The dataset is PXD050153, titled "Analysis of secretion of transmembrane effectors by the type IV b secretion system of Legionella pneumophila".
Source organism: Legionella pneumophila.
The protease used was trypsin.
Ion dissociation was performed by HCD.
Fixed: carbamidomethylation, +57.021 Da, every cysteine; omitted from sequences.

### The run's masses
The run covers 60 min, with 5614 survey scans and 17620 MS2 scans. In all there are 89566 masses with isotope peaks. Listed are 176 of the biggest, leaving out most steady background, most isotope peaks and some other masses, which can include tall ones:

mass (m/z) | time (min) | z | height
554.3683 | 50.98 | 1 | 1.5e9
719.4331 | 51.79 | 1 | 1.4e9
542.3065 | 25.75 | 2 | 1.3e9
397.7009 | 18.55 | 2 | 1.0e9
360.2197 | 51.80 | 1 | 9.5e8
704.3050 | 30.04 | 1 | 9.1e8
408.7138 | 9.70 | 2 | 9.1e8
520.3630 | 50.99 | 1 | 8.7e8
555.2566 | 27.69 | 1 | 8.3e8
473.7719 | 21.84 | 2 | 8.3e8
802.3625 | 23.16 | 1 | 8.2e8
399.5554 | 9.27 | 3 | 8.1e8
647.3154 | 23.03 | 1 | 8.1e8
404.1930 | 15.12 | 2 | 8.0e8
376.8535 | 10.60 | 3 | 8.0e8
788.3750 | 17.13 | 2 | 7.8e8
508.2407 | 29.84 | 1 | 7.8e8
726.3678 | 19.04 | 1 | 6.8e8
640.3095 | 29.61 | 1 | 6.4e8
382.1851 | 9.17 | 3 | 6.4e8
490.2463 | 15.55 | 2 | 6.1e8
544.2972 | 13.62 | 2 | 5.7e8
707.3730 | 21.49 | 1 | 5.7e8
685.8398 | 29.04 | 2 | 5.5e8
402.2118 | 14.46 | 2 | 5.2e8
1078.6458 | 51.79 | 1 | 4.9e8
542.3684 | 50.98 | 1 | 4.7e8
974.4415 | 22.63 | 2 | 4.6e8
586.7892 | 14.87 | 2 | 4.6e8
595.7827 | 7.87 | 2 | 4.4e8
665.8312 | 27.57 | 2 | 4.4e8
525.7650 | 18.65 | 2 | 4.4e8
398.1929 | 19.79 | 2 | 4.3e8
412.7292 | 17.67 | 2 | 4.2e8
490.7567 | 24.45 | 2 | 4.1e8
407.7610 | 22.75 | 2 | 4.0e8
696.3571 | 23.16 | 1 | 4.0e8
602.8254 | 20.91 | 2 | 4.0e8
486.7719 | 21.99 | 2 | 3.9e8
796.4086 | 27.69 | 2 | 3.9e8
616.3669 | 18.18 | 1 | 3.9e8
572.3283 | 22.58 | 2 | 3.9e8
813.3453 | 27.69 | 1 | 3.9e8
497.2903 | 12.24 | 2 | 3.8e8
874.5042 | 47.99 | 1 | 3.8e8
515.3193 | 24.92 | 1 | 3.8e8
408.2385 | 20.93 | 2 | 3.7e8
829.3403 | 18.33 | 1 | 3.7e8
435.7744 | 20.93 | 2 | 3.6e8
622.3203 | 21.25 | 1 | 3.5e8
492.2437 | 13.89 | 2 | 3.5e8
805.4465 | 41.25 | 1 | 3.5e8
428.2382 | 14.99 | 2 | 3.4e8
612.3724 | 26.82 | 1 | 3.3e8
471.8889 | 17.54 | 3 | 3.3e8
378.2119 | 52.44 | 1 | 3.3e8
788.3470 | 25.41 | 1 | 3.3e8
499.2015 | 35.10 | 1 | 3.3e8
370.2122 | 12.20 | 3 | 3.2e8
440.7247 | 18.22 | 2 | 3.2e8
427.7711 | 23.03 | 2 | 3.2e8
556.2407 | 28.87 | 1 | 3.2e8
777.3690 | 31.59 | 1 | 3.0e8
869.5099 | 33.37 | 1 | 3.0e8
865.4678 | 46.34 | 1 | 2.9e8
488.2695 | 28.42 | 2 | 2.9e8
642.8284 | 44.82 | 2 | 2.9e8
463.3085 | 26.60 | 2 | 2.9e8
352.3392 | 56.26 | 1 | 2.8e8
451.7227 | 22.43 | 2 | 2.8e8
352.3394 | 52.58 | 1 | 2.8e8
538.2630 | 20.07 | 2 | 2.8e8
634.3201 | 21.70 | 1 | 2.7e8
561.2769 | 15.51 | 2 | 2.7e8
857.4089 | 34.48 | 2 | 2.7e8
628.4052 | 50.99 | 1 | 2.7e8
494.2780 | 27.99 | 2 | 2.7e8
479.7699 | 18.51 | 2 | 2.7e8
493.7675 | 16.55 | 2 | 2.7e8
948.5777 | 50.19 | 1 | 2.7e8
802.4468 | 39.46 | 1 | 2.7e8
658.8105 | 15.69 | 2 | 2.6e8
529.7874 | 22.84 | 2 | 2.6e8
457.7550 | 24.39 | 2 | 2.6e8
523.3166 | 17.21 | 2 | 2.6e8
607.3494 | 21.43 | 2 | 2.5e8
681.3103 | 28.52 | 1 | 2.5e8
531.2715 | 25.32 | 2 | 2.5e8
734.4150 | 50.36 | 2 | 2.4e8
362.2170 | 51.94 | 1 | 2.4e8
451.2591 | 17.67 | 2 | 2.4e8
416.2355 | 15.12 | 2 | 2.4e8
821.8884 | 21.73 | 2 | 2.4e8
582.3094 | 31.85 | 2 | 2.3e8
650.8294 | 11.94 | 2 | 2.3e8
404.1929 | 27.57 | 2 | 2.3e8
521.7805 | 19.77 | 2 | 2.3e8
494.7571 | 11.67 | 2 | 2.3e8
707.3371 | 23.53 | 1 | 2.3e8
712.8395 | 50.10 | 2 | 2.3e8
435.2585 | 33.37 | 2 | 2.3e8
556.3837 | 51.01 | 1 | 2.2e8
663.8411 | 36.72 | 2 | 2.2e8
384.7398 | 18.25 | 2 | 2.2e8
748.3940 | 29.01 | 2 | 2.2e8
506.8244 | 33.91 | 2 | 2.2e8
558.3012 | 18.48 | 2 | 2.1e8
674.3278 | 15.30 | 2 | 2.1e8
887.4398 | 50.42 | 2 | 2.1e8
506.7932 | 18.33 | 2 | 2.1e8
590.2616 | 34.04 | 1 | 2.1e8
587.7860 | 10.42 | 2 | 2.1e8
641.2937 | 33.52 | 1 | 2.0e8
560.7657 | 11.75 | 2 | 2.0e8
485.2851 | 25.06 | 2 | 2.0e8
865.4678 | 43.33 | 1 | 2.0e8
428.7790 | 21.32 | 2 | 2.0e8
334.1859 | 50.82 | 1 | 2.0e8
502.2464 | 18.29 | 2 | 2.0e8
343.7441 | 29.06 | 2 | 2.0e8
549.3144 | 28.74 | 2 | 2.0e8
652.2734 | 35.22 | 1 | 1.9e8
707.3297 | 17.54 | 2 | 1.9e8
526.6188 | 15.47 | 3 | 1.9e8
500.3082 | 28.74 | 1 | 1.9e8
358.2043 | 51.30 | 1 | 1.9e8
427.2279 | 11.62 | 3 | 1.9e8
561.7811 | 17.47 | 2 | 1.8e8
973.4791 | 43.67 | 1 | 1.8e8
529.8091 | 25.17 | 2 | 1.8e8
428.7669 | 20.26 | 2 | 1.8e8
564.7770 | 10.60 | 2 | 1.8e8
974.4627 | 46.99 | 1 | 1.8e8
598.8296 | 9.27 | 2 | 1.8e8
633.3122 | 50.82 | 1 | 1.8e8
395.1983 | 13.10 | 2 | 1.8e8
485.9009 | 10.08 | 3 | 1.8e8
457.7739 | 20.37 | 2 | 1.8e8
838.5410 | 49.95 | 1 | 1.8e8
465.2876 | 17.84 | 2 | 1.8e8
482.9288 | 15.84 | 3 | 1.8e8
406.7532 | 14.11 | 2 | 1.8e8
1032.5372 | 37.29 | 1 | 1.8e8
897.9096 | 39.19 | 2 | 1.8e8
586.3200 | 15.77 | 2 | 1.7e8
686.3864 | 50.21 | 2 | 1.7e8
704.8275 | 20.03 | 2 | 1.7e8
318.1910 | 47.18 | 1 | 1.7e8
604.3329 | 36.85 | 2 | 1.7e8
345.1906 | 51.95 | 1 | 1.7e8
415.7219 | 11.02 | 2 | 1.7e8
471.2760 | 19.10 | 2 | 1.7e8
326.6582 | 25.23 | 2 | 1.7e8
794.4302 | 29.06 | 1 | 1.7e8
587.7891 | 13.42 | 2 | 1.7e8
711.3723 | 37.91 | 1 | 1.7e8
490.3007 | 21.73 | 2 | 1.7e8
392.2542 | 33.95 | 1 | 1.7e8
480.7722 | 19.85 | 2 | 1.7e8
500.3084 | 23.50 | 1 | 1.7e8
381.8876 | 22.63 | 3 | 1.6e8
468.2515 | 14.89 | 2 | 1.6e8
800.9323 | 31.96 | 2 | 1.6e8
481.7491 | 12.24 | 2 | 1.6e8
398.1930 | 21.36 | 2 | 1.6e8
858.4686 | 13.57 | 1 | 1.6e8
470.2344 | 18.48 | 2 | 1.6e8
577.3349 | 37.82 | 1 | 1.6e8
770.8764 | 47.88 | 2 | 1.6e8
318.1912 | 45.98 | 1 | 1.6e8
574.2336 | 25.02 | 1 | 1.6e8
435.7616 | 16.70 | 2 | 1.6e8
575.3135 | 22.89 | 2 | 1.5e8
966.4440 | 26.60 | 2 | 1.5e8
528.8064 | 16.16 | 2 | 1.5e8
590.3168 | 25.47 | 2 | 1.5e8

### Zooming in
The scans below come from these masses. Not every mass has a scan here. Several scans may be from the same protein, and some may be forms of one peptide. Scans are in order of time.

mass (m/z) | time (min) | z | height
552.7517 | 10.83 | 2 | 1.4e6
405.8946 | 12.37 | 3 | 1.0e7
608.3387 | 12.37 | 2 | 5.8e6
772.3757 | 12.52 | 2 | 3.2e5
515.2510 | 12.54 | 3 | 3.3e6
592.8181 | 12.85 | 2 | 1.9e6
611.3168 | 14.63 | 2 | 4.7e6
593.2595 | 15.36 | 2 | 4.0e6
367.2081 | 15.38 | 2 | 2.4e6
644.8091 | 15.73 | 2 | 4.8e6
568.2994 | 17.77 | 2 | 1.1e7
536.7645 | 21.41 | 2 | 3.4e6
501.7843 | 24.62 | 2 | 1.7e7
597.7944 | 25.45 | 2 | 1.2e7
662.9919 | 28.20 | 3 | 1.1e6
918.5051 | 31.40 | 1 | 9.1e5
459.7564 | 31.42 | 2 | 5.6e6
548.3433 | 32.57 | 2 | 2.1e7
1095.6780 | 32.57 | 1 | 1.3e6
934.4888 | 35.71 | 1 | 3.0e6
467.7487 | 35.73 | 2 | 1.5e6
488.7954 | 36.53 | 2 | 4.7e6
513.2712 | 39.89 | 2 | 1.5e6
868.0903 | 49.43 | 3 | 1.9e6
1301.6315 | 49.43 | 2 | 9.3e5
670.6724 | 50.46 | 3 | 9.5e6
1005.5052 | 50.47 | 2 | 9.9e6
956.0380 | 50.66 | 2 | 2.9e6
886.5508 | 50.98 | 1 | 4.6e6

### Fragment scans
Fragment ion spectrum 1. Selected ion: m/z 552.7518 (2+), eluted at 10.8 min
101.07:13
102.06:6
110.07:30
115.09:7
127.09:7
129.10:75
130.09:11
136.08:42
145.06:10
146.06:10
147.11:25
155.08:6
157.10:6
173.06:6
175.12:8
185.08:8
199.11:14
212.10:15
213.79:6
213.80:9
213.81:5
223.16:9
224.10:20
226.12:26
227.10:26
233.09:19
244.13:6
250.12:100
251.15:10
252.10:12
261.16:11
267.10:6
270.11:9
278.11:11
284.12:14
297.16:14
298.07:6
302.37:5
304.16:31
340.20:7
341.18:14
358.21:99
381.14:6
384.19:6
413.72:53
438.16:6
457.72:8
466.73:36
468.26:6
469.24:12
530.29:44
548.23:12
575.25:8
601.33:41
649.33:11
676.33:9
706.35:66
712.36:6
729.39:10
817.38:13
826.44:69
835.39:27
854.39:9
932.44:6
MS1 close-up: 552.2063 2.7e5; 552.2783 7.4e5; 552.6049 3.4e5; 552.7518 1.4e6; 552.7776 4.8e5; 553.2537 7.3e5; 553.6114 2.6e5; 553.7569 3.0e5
Possible sequences:
- DGPEGYQPNK, 99%
From: Lysosomal dipeptide transporter MFSD1 (JBJ86_09005, A0AAN5Q397)
Ions assigned: 101.07: immonium Q, 102.06: immonium E, 129.10: y1-H2O+, 130.09: y1-NH3+, 136.08: immonium Y, 145.06: a2+, 147.11: y1+, 173.06: b2+, 244.13: y2-NH3+, 252.10: b3-H2O+, 261.16: y2+, 270.11: b3+, 284.12: internal GPE, 340.20: y3-H2O+, 341.18: y3-NH3+, 358.21: y3+, 381.14: b4-H2O+, 438.16: b5-H2O+, 457.72: y8-H2O++, 466.73: y8++, 468.26: y4-H2O+, 469.24: y4-NH3+, 575.25: internal PEGYQ, 649.33: y5+, 706.35: y6+, 817.38: y7-H2O+, 835.39: y7+, 932.44: y8+
Probably mixed in: NYPQAPSAQK (2+), giving 278.11: b2+, 530.29: y5+, 601.33: y6+, 729.39: y7+, 826.44: y8+

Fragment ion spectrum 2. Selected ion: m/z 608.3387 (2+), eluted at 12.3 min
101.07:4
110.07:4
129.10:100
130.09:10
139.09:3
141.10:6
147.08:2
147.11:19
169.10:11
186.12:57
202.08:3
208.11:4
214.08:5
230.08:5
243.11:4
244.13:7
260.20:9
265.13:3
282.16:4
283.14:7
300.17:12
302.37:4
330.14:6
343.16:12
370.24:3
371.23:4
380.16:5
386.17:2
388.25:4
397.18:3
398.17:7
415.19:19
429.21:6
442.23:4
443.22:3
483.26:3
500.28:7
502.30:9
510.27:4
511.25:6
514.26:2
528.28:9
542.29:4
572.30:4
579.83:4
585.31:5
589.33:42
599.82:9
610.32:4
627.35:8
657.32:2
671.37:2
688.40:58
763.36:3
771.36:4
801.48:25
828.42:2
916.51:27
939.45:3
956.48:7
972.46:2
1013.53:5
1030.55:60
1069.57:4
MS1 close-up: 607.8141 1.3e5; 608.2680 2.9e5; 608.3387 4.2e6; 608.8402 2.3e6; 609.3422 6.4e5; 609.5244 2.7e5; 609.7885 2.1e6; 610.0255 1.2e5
Possible sequences:
- GKNDIVSNQIK, 99%
From: Efflux transporter outer membrane subunit (lprN, Q8RNR2)
Ions assigned: 101.07: immonium Q, 129.10: y1-H2O+, 130.09: y1-NH3+, 147.11: y1+, 169.10: b2-NH3+, 186.12: b2+, 202.08: internal SN, 230.08: internal ND, 243.11: internal NQ, 260.20: y2+, 282.16: b3-H2O+, 283.14: b3-NH3+, 300.17: b3+, 330.14: internal SNQ, 343.16: internal NDI, 370.24: y3-H2O+, 371.23: y3-NH3+, 388.25: y3+, 397.18: b4-H2O+, 398.17: b4-NH3+, 415.19: b4+, 429.21: internal VSNQ, 442.23: internal NDIV, 443.22: internal SNQI, 500.28: a5+, 502.30: y4+, 510.27: b5-H2O+, 511.25: b5-NH3+, 528.28: b5+, 572.30: y5-NH3+, 579.83: y10++, 589.33: y5+, 599.82: parent-NH3++, 610.32: b6-NH3+, 627.35: b6+, 671.37: y6-NH3+, 688.40: y6+, 801.48: y7+, 828.42: b8+, 916.51: y8+, 939.45: b9-NH3+, 956.48: b9+, 1013.53: y9-NH3+, 1030.55: y9+, 1069.57: b10+

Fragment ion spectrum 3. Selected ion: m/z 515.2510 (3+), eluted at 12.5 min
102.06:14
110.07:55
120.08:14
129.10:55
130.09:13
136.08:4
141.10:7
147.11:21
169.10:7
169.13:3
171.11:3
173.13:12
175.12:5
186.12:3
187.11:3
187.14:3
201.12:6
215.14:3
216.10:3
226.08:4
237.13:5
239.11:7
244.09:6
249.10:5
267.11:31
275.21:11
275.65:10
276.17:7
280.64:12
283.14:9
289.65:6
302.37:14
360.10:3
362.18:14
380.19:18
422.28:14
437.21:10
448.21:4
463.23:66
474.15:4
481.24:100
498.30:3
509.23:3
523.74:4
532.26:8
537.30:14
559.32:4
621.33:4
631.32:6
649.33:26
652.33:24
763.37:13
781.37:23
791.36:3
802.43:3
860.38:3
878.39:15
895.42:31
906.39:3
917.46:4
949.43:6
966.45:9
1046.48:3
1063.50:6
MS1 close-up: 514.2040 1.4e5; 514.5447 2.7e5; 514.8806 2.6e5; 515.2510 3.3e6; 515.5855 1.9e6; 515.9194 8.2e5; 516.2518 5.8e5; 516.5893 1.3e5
Possible sequences:
- HELTPANEDDFKK, 99%
From: Type-F conjugative transfer system mating-pair stabilization protein TraN (traN, A0A133WX79)
Ions assigned: 102.06: immonium E, 110.07: immonium H, 120.08: immonium F, 129.10: y1-H2O+, 130.09: y1-NH3+, 141.10: internal PA-CO, 147.11: y1+, 169.10: internal PA, 187.14: internal LT-CO, 215.14: internal LT, 216.10: internal NE-CO, 226.08: internal NE-H2O, 239.11: a2+, 244.09: internal NE, 249.10: b2-H2O+, 267.11: b2+, 275.21: y2+, 276.17: internal FK, 280.64: b5-H2O++, 283.14: internal PAN, 289.65: b5++, 360.10: internal EDD, 362.18: b3-H2O+, 380.19: b3+, 422.28: y3+, 448.21: y7++, 463.23: b4-H2O+, 474.15: internal NEDD, 481.24: b4+, 523.74: y9-NH3++, 532.26: y9++, 537.30: y4+, 621.33: a6+, 631.32: b6-H2O+, 649.33: b6+, 652.33: y5+, 781.37: y6+, 878.39: y7-NH3+, 895.42: y7+, 949.43: y8-NH3+, 966.45: y8+, 1046.48: y9-NH3+, 1063.50: y9+

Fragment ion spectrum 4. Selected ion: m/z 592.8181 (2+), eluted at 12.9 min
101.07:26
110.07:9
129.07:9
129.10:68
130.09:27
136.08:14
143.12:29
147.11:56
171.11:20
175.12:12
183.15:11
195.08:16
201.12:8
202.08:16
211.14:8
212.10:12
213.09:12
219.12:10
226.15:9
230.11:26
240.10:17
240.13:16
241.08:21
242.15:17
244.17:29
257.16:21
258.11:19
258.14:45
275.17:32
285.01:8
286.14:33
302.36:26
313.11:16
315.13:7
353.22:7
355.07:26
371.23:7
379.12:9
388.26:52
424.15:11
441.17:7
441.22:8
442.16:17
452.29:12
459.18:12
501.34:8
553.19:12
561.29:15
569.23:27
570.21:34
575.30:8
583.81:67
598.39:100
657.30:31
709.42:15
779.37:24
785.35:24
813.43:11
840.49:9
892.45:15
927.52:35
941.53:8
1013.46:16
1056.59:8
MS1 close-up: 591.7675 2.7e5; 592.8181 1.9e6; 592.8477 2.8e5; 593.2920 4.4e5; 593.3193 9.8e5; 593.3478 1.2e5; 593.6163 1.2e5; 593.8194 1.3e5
Possible sequences:
- QESNQPILQK, 99%
From: DUF2845 domain-containing protein (I8Y58_001026, A0AAN5KQB3)
Ions assigned: 101.07: a1+, 129.10: y1-H2O+, 130.09: y1-NH3+, 147.11: y1+, 183.15: internal PI-CO, 202.08: internal SN, 211.14: internal PI, 230.11: a2+, 240.10: b2-H2O+, 241.08: b2-NH3+, 242.15: internal LQ, 257.16: y2-H2O+, 258.11: b2+, 258.14: y2-NH3+, 275.17: y2+, 371.23: y3-NH3+, 388.26: y3+, 441.17: b4-H2O+, 442.16: b4-NH3+, 452.29: internal QPIL, 459.18: b4+, 501.34: y4+, 569.23: b5-H2O+, 570.21: b5-NH3+, 583.81: parent-H2O++, 598.39: y5+, 709.42: y6-NH3+, 779.37: b7-H2O+, 840.49: y7+, 892.45: b8-H2O+, 927.52: y8+

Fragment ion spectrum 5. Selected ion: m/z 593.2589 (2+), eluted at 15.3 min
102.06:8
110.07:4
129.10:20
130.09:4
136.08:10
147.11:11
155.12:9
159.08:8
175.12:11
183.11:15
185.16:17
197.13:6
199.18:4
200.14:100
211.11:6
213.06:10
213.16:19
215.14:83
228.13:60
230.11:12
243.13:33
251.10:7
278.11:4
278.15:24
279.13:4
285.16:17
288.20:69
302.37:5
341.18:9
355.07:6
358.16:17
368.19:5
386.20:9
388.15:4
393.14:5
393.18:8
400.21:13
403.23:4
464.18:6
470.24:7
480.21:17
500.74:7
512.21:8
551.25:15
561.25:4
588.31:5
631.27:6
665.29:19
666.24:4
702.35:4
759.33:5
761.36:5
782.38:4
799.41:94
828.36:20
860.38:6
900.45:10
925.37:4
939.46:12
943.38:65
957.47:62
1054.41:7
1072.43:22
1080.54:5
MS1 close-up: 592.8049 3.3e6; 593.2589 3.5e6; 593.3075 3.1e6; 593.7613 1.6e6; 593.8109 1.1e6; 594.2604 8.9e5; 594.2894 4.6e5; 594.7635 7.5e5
Possible sequences:
- LEDYNASDMK, 99%
From: Alpha/beta hydrolase (C3928_13865, A0A2S6EV74)
Ions assigned: 102.06: immonium E, 129.10: y1-H2O+, 130.09: y1-NH3+, 136.08: immonium Y, 147.11: y1+, 215.14: a2+, 243.13: b2+, 278.15: y2+, 358.16: b3+, 388.15: internal NASD, 393.14: internal DYN, 393.18: y3+, 464.18: internal DYNA, 480.21: y4+, 551.25: y5+, 665.29: y6+, 828.36: y7+, 925.37: y8-H2O+, 943.38: y8+, 1054.41: y9-H2O+, 1072.43: y9+

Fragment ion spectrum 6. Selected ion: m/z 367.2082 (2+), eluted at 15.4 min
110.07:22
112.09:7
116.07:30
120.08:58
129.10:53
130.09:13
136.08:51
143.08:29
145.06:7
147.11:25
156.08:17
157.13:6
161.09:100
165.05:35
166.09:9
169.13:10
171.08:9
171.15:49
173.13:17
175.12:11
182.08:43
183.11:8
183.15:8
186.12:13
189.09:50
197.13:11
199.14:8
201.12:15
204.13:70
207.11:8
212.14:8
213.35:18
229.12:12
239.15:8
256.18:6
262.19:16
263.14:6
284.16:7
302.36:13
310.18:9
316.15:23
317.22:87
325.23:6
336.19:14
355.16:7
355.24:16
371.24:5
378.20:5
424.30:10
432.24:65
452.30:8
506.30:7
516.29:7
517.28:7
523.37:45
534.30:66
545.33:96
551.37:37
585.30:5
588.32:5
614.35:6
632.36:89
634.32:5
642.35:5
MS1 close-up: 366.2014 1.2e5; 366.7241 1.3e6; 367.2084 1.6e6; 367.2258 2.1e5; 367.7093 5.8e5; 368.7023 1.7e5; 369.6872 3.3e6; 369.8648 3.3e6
Possible sequences:
- TSIDLGK, 55%
- TISDLGK, 20%
The peaks leave doubt about the order of one residue pair.
Ions assigned for the leading candidate: 129.10: y1-H2O+, 130.09: y1-NH3+, 147.11: y1+, 161.09: a2+, 171.08: b2-H2O+, 173.13: internal SI-CO, 183.11: internal SI-H2O, 186.12: y2-H2O+, 189.09: b2+, 201.12: internal SI, 204.13: y2+, 229.12: internal ID, 284.16: b3-H2O+, 316.15: internal SID, 317.22: y3+, 432.24: y4+, 545.33: y5+, 614.35: y6-H2O+, 632.36: y6+

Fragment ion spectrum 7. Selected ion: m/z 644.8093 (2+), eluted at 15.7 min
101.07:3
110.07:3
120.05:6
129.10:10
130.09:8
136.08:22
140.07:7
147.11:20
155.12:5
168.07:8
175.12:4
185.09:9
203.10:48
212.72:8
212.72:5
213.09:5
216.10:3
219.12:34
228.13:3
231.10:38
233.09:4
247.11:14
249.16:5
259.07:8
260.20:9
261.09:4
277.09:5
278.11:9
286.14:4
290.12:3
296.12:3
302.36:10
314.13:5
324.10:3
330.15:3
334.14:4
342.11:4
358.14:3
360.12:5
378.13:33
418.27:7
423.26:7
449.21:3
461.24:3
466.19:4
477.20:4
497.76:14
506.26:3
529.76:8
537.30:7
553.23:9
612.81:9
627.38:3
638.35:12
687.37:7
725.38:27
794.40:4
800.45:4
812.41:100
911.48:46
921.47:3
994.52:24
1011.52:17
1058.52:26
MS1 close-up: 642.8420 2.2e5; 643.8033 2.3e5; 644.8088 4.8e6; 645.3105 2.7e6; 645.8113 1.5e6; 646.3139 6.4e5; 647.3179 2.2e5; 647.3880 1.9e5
Possible sequences:
- TEM(+15.99)VSSTNYIK, 99%
From: ATP synthase subunit a (atpB, A0AAN5TAZ0)
Ions assigned: 129.10: y1-H2O+, 130.09: y1-NH3+, 136.08: immonium Y, 147.11: y1+, 203.10: a2+, 213.09: b2-H2O+, 216.10: internal TN, 219.12: internal M(+15.99)V-CO, 231.10: b2+, 247.11: internal M(+15.99)V, 259.07: internal EM(+15.99)-H2O, 260.20: y2+, 277.09: internal EM(+15.99), 278.11: internal NY, 314.13: b3-CH4SO+, 334.14: internal M(+15.99)VS, 360.12: b3-H2O+, 378.13: b3+, 423.26: y3+, 449.21: a4+, 466.19: internal STNY, 477.20: b4+, 497.76: y9-CH4SO++, 529.76: y9++, 537.30: y4+, 612.81: parent-CH4SO++, 638.35: y5+, 725.38: y6+, 794.40: y7-H2O+, 812.41: y7+, 911.48: y8+, 994.52: y9-CH4SO+, 1058.52: y9+

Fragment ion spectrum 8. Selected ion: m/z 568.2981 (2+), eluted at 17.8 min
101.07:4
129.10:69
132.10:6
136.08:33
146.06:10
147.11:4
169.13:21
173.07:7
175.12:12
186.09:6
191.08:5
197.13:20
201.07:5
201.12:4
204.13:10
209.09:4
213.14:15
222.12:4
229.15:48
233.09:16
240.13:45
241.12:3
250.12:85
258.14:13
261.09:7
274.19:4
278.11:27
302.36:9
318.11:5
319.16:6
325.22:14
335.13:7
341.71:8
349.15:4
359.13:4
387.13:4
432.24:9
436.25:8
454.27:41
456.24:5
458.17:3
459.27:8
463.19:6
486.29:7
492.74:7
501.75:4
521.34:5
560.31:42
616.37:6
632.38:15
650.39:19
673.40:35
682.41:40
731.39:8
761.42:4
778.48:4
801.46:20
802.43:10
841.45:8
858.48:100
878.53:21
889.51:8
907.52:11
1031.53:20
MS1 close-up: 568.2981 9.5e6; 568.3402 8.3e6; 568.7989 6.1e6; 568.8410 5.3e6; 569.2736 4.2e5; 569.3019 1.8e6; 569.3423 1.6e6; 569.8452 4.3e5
Possible sequences:
- NYGQITNAVR, 99%
From: Efflux transporter outer membrane subunit (lprN, Q8RNR2)
Ions assigned: 101.07: immonium Q, 136.08: immonium Y, 175.12: y1+, 250.12: a2+, 261.09: b2-NH3+, 274.19: y2+, 278.11: b2+, 318.11: b3-NH3+, 335.13: b3+, 349.15: internal YGQ, 459.27: y4+, 463.19: b4+, 560.31: y5+, 673.40: y6+, 801.46: y7+, 841.45: y8-NH3+, 858.48: y8+

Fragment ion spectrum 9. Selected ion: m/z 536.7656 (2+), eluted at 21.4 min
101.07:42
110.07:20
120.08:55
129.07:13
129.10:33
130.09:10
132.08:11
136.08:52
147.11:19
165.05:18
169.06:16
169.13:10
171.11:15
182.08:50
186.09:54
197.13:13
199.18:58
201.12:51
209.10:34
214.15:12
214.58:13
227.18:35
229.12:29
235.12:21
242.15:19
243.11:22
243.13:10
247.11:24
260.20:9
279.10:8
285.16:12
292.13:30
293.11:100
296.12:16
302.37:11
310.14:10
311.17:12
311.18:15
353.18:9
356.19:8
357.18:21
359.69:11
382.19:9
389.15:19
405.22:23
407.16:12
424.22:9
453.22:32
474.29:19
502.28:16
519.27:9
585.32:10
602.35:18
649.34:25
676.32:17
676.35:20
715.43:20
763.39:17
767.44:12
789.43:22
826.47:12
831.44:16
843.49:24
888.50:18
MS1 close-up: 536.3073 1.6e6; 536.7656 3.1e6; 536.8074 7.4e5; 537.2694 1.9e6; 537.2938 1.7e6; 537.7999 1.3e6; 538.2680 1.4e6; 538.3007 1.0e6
Possible sequences:
- FPHAPVNQY, 99%
From: Lpg1453 family Dot/Icm T4SS effector (JBJ86_01395, A0AAN5PF09)
Ions assigned: 101.07: immonium Q, 110.07: immonium H, 120.08: immonium F, 136.08: immonium Y, 182.08: y1+, 292.13: y2-H2O+, 293.11: y2-NH3+, 310.14: y2+, 311.17: internal PVN, 382.19: b3+, 405.22: internal HAPV, 407.16: y3-NH3+, 453.22: b4+, 502.28: internal PHAPV, 649.34: b6+, 763.39: b7+

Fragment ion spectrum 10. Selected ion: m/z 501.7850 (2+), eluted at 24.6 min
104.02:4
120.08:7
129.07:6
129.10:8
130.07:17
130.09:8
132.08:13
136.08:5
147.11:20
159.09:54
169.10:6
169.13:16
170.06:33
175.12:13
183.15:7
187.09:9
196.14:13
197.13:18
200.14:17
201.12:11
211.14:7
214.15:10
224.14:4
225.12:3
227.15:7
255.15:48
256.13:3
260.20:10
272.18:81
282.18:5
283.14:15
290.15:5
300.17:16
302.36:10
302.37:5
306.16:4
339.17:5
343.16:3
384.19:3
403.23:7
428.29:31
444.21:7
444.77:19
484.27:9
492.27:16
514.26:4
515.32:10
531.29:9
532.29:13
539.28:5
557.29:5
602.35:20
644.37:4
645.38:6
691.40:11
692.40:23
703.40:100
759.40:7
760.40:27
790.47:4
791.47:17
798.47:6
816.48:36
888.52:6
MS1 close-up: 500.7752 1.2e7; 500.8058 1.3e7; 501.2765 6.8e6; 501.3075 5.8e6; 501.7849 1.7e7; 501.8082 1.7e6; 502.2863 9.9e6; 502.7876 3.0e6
Possible sequences:
- WLTSSPAIK, 99%
From: Efflux transporter outer membrane subunit (lprN, Q8RNR2)
Ions assigned: 129.10: y1-H2O+, 130.09: y1-NH3+, 147.11: y1+, 159.09: immonium W, 169.10: internal PA, 256.13: internal SPA, 260.20: y2+, 272.18: a2+, 282.18: internal PAI, 300.17: b2+, 343.16: internal SSPA, 428.29: y4+, 515.32: y5+, 602.35: y6+, 703.40: y7+, 798.47: y8-H2O+, 816.48: y8+

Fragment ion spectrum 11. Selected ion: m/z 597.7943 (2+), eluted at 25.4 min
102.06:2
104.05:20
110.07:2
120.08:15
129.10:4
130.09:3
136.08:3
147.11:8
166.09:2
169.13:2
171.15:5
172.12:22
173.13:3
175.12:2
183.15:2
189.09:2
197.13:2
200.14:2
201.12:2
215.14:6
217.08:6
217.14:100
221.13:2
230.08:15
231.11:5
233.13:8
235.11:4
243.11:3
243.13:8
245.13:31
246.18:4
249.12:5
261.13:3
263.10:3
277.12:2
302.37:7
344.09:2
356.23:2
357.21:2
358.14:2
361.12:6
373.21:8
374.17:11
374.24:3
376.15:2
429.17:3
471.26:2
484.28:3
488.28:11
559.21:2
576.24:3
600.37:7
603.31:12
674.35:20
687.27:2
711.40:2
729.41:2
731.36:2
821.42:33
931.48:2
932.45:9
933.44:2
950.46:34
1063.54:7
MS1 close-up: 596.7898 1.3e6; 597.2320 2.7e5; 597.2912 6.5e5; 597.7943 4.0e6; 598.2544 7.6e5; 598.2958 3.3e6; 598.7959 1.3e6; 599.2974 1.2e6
Possible sequences:
- MLEFADNQVK, 99%
From: ATP synthase subunit a (atpB, A0AAN5TAZ0)
Ions assigned: 102.06: immonium E, 104.05: immonium M, 120.08: immonium F, 129.10: y1-H2O+, 130.09: y1-NH3+, 147.11: y1+, 215.14: internal LE-CO, 217.14: a2+, 230.08: internal DN, 243.11: internal NQ, 243.13: internal LE, 245.13: b2+, 246.18: y2+, 249.12: internal EF-CO, 277.12: internal EF, 356.23: y3-H2O+, 357.21: y3-NH3+, 358.14: internal DNQ, 374.17: b3+, 374.24: y3+, 429.17: internal ADNQ, 471.26: y4-NH3+, 488.28: y4+, 603.31: y5+, 674.35: y6+, 821.42: y7+, 932.45: y8-H2O+, 933.44: y8-NH3+, 950.46: y8+, 1063.54: y9+

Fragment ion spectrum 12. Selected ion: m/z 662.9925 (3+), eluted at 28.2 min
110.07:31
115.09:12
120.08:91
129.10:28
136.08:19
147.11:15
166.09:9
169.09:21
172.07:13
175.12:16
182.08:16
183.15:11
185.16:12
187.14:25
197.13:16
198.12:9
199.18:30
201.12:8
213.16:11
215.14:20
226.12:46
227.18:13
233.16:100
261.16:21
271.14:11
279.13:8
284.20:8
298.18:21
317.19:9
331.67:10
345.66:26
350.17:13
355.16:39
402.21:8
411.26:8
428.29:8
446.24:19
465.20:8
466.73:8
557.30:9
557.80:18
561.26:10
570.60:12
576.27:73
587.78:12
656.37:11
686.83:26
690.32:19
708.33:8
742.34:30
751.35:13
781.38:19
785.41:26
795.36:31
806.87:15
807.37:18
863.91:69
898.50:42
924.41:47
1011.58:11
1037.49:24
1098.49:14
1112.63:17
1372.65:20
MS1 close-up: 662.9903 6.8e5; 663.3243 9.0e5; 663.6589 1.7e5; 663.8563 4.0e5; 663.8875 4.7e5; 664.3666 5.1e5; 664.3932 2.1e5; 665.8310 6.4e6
Possible sequences: none found

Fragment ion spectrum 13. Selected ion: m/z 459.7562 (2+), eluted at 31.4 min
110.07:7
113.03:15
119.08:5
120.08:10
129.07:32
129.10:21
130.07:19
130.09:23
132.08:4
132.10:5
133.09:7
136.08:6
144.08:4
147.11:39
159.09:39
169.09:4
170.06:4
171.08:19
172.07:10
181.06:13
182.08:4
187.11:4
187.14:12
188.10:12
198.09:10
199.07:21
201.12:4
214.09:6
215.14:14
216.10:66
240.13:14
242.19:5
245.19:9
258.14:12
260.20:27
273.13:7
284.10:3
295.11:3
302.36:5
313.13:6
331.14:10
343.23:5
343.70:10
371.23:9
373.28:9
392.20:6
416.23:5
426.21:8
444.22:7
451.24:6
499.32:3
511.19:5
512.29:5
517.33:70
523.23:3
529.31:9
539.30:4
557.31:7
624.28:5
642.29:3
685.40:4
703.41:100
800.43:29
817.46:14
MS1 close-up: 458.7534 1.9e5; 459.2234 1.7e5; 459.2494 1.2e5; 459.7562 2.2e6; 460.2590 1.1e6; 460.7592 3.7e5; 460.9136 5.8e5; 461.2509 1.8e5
Possible sequences:
- TNWGSLLK, 99%
From: Efflux transporter outer membrane subunit (lprN, Q8RNR2)
Ions assigned: 129.10: y1-H2O+, 130.09: y1-NH3+, 147.11: y1+, 159.09: immonium W, 188.10: a2+, 198.09: b2-H2O+, 199.07: b2-NH3+, 201.12: internal SL, 216.10: b2+, 240.13: internal GSL-H2O, 242.19: y2-H2O+, 258.14: internal GSL, 260.20: y2+, 313.13: internal WGS-H2O, 331.14: internal WGS, 343.70: y6-NH3++, 371.23: internal GSLL, 373.28: y3+, 444.22: internal WGSL, 451.24: parent-NH3++, 499.32: y5-H2O+, 517.33: y5+, 642.29: b6-NH3+, 685.40: y6-H2O+, 703.41: y6+, 800.43: y7-NH3+, 817.46: y7+

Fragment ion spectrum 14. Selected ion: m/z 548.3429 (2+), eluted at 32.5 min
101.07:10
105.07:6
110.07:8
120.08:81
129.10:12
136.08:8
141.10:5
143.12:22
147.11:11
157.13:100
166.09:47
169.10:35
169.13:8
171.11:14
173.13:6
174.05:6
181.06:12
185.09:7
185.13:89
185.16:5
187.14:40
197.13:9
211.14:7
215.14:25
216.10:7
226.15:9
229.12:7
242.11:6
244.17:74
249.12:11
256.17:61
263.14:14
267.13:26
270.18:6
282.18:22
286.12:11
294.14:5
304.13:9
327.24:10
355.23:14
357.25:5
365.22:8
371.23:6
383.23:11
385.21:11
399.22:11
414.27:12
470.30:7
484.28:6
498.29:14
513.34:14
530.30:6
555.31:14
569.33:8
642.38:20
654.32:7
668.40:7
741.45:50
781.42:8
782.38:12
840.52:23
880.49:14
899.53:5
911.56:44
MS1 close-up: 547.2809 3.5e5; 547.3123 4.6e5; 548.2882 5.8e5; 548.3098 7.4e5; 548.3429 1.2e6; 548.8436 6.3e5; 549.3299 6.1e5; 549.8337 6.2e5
Possible sequences:
- ALAVVEVGIPK, 99%
From: Efflux transporter outer membrane subunit (lprN, Q8RNR2)
Ions assigned: 129.10: y1-H2O+, 143.12: internal AV-CO, 147.11: y1+, 157.13: a2+, 171.11: internal AV, 185.13: b2+, 211.14: internal IP, 226.15: y2-H2O+, 229.12: internal VE, 244.17: y2+, 256.17: b3+, 270.18: internal AVV, 327.24: a4+, 355.23: b4+, 357.25: y3+, 371.23: y7++, 385.21: internal VEVG, 399.22: internal AVVE, 414.27: y4+, 513.34: y5+, 642.38: y6+, 741.45: y7+, 840.52: y8+, 911.56: y9+

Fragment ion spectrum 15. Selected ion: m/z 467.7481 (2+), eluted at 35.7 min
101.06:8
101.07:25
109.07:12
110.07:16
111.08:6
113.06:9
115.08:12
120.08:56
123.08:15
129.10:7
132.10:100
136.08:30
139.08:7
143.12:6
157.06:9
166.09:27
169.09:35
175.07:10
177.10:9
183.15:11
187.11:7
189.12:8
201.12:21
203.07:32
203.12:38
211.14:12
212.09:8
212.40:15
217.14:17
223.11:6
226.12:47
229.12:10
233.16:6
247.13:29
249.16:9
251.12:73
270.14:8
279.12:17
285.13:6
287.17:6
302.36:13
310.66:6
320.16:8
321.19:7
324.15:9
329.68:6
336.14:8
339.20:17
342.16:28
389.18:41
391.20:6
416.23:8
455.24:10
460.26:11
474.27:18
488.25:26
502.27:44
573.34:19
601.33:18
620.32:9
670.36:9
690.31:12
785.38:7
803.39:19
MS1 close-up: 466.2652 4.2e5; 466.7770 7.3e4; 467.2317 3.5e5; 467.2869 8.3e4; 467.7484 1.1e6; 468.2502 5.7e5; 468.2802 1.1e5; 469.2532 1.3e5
Possible sequences:
- LPQYVSDL, 99%
From: Efflux transporter outer membrane subunit (lprN, Q8RNR2)
Ions assigned: 101.07: immonium Q, 132.10: y1+, 136.08: immonium Y, 183.15: a2+, 211.14: b2+, 229.12: y2-H2O+, 247.13: y2+, 321.19: b3-H2O+, 339.20: b3+, 389.18: internal PQY, 391.20: internal QYV, 474.27: a4+, 488.25: internal PQYV, 502.27: b4+, 573.34: a5+, 601.33: b5+, 670.36: b6-H2O+, 690.31: internal PQYVSD, 785.38: b7-H2O+, 803.39: b7+

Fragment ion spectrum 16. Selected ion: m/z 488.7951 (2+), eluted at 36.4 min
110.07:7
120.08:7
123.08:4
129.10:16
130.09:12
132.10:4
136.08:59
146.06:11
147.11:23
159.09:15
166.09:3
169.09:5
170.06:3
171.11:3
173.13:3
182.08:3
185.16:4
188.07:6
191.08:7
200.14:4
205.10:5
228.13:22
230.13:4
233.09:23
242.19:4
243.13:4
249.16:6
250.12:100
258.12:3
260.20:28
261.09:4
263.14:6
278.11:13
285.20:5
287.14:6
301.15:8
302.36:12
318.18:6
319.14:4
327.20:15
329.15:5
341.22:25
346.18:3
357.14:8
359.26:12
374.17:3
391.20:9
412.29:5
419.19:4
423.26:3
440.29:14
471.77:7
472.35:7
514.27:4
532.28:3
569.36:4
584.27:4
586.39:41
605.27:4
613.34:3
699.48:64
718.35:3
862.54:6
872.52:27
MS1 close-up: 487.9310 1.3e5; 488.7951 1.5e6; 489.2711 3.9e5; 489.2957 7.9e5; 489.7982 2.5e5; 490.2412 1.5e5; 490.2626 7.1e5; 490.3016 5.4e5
Possible sequences:
- NYLNLVLK, 99%
From: Efflux transporter outer membrane subunit (lprN, Q8RNR2)
Ions assigned: 129.10: y1-H2O+, 130.09: y1-NH3+, 136.08: immonium Y, 147.11: y1+, 200.14: internal LN-CO, 228.13: internal LN, 242.19: y2-H2O+, 250.12: a2+, 260.20: y2+, 261.09: b2-NH3+, 278.11: b2+, 327.20: internal NLV, 341.22: internal LNL, 359.26: y3+, 374.17: b3-NH3+, 391.20: b3+, 423.26: y7-NH3++, 440.29: internal LNLV, 472.35: y4+, 569.36: y5-NH3+, 586.39: y5+, 699.48: y6+, 862.54: y7+

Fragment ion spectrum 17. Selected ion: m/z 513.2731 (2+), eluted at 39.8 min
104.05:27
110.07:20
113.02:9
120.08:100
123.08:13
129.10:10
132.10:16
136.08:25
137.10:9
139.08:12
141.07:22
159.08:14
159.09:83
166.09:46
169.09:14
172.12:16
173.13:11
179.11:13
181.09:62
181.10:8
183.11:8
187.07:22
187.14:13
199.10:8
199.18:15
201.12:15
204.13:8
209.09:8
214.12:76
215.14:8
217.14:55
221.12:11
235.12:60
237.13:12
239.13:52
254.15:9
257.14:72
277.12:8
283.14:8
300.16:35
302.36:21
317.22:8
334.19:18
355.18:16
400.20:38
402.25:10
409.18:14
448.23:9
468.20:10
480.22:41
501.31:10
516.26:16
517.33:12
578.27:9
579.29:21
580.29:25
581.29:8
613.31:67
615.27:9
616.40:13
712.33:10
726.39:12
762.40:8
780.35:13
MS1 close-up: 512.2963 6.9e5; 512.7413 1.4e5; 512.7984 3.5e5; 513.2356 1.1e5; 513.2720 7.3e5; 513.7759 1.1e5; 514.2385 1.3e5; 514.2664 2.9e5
Possible sequences:
- ADLLPHVNF, 98%
From: Hydrogenase maturation factor HypB (hypB, A0A2S6EXK2)
Ions assigned: 110.07: immonium H, 120.08: immonium F, 159.08: a2+, 166.09: y1+, 187.07: b2+, 300.16: b3+, 334.19: internal PHV, 448.23: internal PHVN, 516.26: y4+, 613.31: y5+, 726.39: y6+

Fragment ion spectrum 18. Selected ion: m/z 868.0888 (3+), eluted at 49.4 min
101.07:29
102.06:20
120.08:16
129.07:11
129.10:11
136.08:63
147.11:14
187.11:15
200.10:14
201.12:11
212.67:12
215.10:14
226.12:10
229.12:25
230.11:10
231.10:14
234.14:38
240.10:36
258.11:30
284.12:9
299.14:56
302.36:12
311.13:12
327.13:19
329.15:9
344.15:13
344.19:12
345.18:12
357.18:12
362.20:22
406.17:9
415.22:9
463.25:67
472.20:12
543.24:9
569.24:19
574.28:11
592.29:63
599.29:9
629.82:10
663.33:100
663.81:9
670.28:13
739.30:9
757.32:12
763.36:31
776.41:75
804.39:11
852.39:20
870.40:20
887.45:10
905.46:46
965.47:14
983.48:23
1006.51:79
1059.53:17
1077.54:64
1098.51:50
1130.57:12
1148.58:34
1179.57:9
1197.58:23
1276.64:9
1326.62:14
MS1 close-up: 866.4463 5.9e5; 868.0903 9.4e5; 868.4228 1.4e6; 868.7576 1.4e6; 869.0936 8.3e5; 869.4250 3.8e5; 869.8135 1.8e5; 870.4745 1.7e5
Possible sequences:
- YYGGQTSLLDVEQAATELAETQSK, 99%
From: Efflux transporter outer membrane subunit (lprN, Q8RNR2)
Ions assigned: 101.07: immonium Q, 102.06: immonium E, 129.10: y1-H2O+, 136.08: immonium Y, 147.11: y1+, 187.11: internal DV-CO, 200.10: internal QA, 201.12: internal SL, 215.10: internal DV, 229.12: internal LD, 230.11: internal QT, 231.10: internal TE, 234.14: y2+, 240.10: internal EQ-H2O, 258.11: internal EQ, 299.14: a2+, 311.13: internal EQA-H2O, 327.13: b2+, 329.15: internal EQA, 344.15: internal DVE, 344.19: y3-H2O+, 345.18: y3-NH3+, 357.18: internal VEQ, 362.20: y3+, 406.17: internal YGGQ, 415.22: internal ATEL, 463.25: y4+, 472.20: internal DVEQ, 569.24: b5+, 574.28: y5-H2O+, 592.29: y5+, 629.82: y12-H2O++, 663.33: y6+, 670.28: b6+, 739.30: b7-H2O+, 757.32: b7+, 776.41: y7+, 852.39: b8-H2O+, 870.40: b8+, 887.45: y8-H2O+, 905.46: y8+, 965.47: b9-H2O+, 983.48: b9+, 1006.51: y9+, 1059.53: y10-H2O+, 1077.54: y10+, 1098.51: b10+, 1130.57: y11-H2O+, 1148.58: y11+, 1179.57: b11-H2O+, 1197.58: b11+, 1276.64: y12+, 1326.62: b12+

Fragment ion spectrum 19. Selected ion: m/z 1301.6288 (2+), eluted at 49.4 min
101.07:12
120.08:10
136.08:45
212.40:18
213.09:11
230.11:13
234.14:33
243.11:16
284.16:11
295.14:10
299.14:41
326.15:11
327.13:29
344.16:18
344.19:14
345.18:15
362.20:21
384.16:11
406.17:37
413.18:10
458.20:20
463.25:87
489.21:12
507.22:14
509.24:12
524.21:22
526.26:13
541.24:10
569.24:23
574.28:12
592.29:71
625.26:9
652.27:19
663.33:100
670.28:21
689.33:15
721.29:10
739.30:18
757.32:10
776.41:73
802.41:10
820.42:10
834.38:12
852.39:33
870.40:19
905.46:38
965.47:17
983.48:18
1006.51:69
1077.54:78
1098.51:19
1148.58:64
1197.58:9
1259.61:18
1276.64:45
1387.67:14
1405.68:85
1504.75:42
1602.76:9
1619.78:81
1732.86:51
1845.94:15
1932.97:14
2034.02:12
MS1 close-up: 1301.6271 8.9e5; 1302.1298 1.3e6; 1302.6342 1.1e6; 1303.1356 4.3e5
Same neutral mass as scan 18, in a different charge state and at about the same time. Recurring here: that scan's y5+, y6+, y7+, y8+, y9+, y10+, y11+ and y12+.
Possible sequences:
- YYGGQTSLLDVEQAATELAETQSK, 99%
From: Efflux transporter outer membrane subunit (lprN, Q8RNR2)
Ions assigned: 101.07: immonium Q, 136.08: immonium Y, 230.11: internal QT, 234.14: y2+, 243.11: internal GGQ, 299.14: a2+, 327.13: b2+, 344.16: internal GGQT, 344.19: y3-H2O+, 345.18: y3-NH3+, 362.20: y3+, 384.16: b3+, 406.17: internal YGGQ, 463.25: y4+, 541.24: a5+, 569.24: b5+, 574.28: y5-H2O+, 592.29: y5+, 652.27: b6-H2O+, 663.33: y6+, 670.28: b6+, 739.30: b7-H2O+, 757.32: b7+, 776.41: y7+, 852.39: b8-H2O+, 870.40: b8+, 905.46: y8+, 965.47: b9-H2O+, 983.48: b9+, 1006.51: y9+, 1077.54: y10+, 1098.51: b10+, 1148.58: y11+, 1197.58: b11+, 1259.61: y12-NH3+, 1276.64: y12+, 1387.67: y13-H2O+, 1405.68: y13+, 1504.75: y14+, 1602.76: y15-NH3+, 1619.78: y15+, 1732.86: y16+, 1845.94: y17+, 1932.97: y18+, 2034.02: y19+

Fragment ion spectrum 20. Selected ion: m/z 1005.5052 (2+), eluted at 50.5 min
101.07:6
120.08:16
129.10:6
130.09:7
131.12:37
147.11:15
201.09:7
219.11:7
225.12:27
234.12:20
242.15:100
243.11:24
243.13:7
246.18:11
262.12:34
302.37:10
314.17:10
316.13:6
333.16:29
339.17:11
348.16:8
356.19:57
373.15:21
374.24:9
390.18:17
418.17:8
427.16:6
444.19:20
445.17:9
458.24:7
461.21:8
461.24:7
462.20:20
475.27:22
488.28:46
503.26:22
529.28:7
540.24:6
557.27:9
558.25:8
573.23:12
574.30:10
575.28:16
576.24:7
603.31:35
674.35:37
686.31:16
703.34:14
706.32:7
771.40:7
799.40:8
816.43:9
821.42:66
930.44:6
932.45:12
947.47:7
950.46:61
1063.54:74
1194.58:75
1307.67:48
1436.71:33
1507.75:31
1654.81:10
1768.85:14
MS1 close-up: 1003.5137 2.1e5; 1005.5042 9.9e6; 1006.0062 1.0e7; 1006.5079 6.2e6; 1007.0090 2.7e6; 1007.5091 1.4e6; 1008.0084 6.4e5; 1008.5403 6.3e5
Against scan 11, the neutral mass is about 815.42 Da heavier. Shared peaks include scan 11's y2+, y3+, y4+, y5+, y6+, y7+, y8+ and y9+.
Possible sequences:
- LQNFAELMLEFADNQVK, 99%
From: ATP synthase subunit a (atpB, A0AAN5TAZ0)
Ions assigned: 101.07: immonium Q, 120.08: immonium F, 129.10: y1-H2O+, 130.09: y1-NH3+, 147.11: y1+, 201.09: internal AE, 219.11: internal FA, 225.12: b2-NH3+, 234.12: internal NF-CO, 242.15: b2+, 243.11: internal QN, 243.13: internal EL, 246.18: y2+, 262.12: internal NF, 314.17: internal AEL, 333.16: internal NFA, 339.17: b3-NH3+, 348.16: internal FAE, 356.19: b3+, 374.24: y3+, 390.18: internal QNF, 461.21: internal QNFA, 461.24: internal FAEL, 462.20: internal NFAE, 475.27: a4+, 488.28: y4+, 503.26: b4+, 557.27: b5-NH3+, 574.30: b5+, 603.31: y5+, 674.35: y6+, 686.31: b6-NH3+, 703.34: b6+, 799.40: b7-NH3+, 816.43: b7+, 821.42: y7+, 930.44: b8-NH3+, 932.45: y8-H2O+, 947.47: b8+, 950.46: y8+, 1063.54: y9+, 1194.58: y10+, 1307.67: y11+, 1436.71: y12+, 1507.75: y13+, 1654.81: y14+, 1768.85: y15+

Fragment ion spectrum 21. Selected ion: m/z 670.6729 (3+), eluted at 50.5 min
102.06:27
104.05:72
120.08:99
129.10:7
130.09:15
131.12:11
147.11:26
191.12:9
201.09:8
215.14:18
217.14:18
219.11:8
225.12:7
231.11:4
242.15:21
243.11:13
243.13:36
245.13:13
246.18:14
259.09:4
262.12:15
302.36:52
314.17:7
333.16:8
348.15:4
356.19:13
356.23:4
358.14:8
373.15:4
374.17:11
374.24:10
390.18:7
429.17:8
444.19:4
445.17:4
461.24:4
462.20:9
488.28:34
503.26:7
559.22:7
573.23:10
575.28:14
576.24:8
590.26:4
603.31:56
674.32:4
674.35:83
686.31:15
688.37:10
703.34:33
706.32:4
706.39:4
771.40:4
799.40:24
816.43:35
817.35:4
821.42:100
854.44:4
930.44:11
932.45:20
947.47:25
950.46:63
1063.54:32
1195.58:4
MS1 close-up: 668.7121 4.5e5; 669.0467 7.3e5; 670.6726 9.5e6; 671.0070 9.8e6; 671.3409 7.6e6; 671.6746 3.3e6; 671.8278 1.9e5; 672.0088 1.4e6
The same neutral mass as scan 20, at another charge and at about the same time. Shared peaks include scan 20's y2+, y3+, y4+, y5+, y6+, y7+, y8+ and y9+.
Possible sequences:
- LQNFAELMLEFADNQVK, 99%
From: ATP synthase subunit a (atpB, A0AAN5TAZ0)
Ions assigned: 102.06: immonium E, 104.05: immonium M, 120.08: immonium F, 129.10: y1-H2O+, 130.09: y1-NH3+, 147.11: y1+, 191.12: internal FA-CO, 201.09: internal AE, 215.14: internal EL-CO, 217.14: internal LM-CO, 219.11: internal FA, 225.12: b2-NH3+, 242.15: b2+, 243.11: internal QN, 243.13: internal EL, 245.13: internal LM, 246.18: y2+, 262.12: internal NF, 314.17: internal AEL, 333.16: internal NFA, 348.15: internal FAE, 356.19: b3+, 356.23: y3-H2O+, 358.14: internal DNQ, 374.17: internal ELM, 374.24: y3+, 390.18: internal QNF, 429.17: internal ADNQ, 461.24: internal FAEL, 462.20: internal NFAE, 488.28: y4+, 503.26: b4+, 603.31: y5+, 674.35: y6+, 686.31: b6-NH3+, 703.34: b6+, 799.40: b7-NH3+, 816.43: b7+, 821.42: y7+, 930.44: b8-NH3+, 932.45: y8-H2O+, 947.47: b8+, 950.46: y8+, 1063.54: y9+

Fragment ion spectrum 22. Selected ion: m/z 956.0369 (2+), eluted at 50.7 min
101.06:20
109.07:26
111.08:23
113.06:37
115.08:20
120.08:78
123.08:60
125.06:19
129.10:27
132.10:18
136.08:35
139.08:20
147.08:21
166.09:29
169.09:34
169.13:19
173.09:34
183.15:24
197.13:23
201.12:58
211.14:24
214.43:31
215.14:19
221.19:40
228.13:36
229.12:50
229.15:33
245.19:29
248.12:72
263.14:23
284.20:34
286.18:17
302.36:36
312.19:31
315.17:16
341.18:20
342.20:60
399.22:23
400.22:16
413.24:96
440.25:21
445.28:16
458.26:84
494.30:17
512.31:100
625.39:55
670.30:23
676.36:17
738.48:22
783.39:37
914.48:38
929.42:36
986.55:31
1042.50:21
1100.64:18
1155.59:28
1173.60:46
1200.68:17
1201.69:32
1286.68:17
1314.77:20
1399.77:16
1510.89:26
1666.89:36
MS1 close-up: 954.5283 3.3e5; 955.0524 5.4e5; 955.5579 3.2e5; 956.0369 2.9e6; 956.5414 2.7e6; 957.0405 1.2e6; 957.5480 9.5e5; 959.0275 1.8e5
Possible sequences:
- DILAVLLGTTPDKVDDLL, 99%
From: Efflux transporter outer membrane subunit (lprN, Q8RNR2)
Ions assigned: 132.10: y1+, 201.12: a2+, 229.12: b2+, 245.19: y2+, 284.20: internal LAV, 341.18: internal PDK, 342.20: b3+, 413.24: b4+, 440.25: internal PDKV, 494.30: b5-H2O+, 512.31: b5+, 625.39: b6+, 670.30: internal PDKVDD, 738.48: b7+, 914.48: y8+, 1155.59: y11-H2O+, 1173.60: y11+, 1286.68: y12+, 1399.77: y13+, 1666.89: b16+

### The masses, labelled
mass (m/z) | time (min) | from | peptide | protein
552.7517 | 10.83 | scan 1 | DGPEGYQPNK | Lysosomal dipeptide transporter MFSD1 (A0AAN5Q397)
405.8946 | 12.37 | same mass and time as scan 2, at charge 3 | GKNDIVSNQIK | lprN
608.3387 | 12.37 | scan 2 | GKNDIVSNQIK | lprN
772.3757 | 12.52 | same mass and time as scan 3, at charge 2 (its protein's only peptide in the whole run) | HELTPANEDDFKK | traN (rests on one peptide)
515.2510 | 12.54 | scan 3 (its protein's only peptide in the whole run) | HELTPANEDDFKK | traN (rests on one peptide)
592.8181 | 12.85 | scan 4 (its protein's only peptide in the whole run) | QESNQPILQK | DUF2845 domain-containing protein (A0AAN5KQB3) (rests on one peptide)
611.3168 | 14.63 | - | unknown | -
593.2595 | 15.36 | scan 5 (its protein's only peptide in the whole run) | LEDYNASDMK | Alpha/beta hydrolase (A0A2S6EV74) (rests on one peptide)
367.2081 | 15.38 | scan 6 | TSIDLGK (uncertain) | -
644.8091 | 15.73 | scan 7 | TEM(+15.99)VSSTNYIK | atpB
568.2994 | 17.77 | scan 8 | NYGQITNAVR | lprN
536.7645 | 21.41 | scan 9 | FPHAPVNQY | Lpg1453 family Dot/Icm T4SS effector (A0AAN5PF09)
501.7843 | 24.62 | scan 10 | WLTSSPAIK | lprN
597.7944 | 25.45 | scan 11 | MLEFADNQVK | atpB
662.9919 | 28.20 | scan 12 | unknown | -
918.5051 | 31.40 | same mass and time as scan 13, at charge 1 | TNWGSLLK | lprN
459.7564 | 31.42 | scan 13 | TNWGSLLK | lprN
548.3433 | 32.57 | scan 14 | ALAVVEVGIPK | lprN
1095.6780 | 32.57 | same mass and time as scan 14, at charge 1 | ALAVVEVGIPK | lprN
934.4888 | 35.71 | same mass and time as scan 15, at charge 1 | LPQYVSDL | lprN
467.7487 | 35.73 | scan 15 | LPQYVSDL | lprN
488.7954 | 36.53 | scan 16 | NYLNLVLK | lprN
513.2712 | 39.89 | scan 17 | ADLLPHVNF | hypB
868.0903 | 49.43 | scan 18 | YYGGQTSLLDVEQAATELAETQSK | lprN
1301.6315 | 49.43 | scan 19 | YYGGQTSLLDVEQAATELAETQSK | lprN
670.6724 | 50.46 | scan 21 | LQNFAELMLEFADNQVK | atpB
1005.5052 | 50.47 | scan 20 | LQNFAELMLEFADNQVK | atpB
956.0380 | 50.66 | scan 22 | DILAVLLGTTPDKVDDLL | lprN
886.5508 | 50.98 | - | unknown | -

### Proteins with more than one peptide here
- Scans 2, 8, 10, 13, 14, 15, 16, 18, 19 and 22: 9 peptides of Efflux transporter outer membrane subunit (lprN, Q8RNR2). These scans cover residues 36-44, 209-240, 245-262, 271-281, 356-365, 377-384, 474-484 and 491-498 of its 520 residues.
- Scans 7, 11, 20 and 21: 3 peptides of ATP synthase subunit a (atpB, A0AAN5TAZ0). These scans cover residues 16-26 and 84-100 of its 292 residues.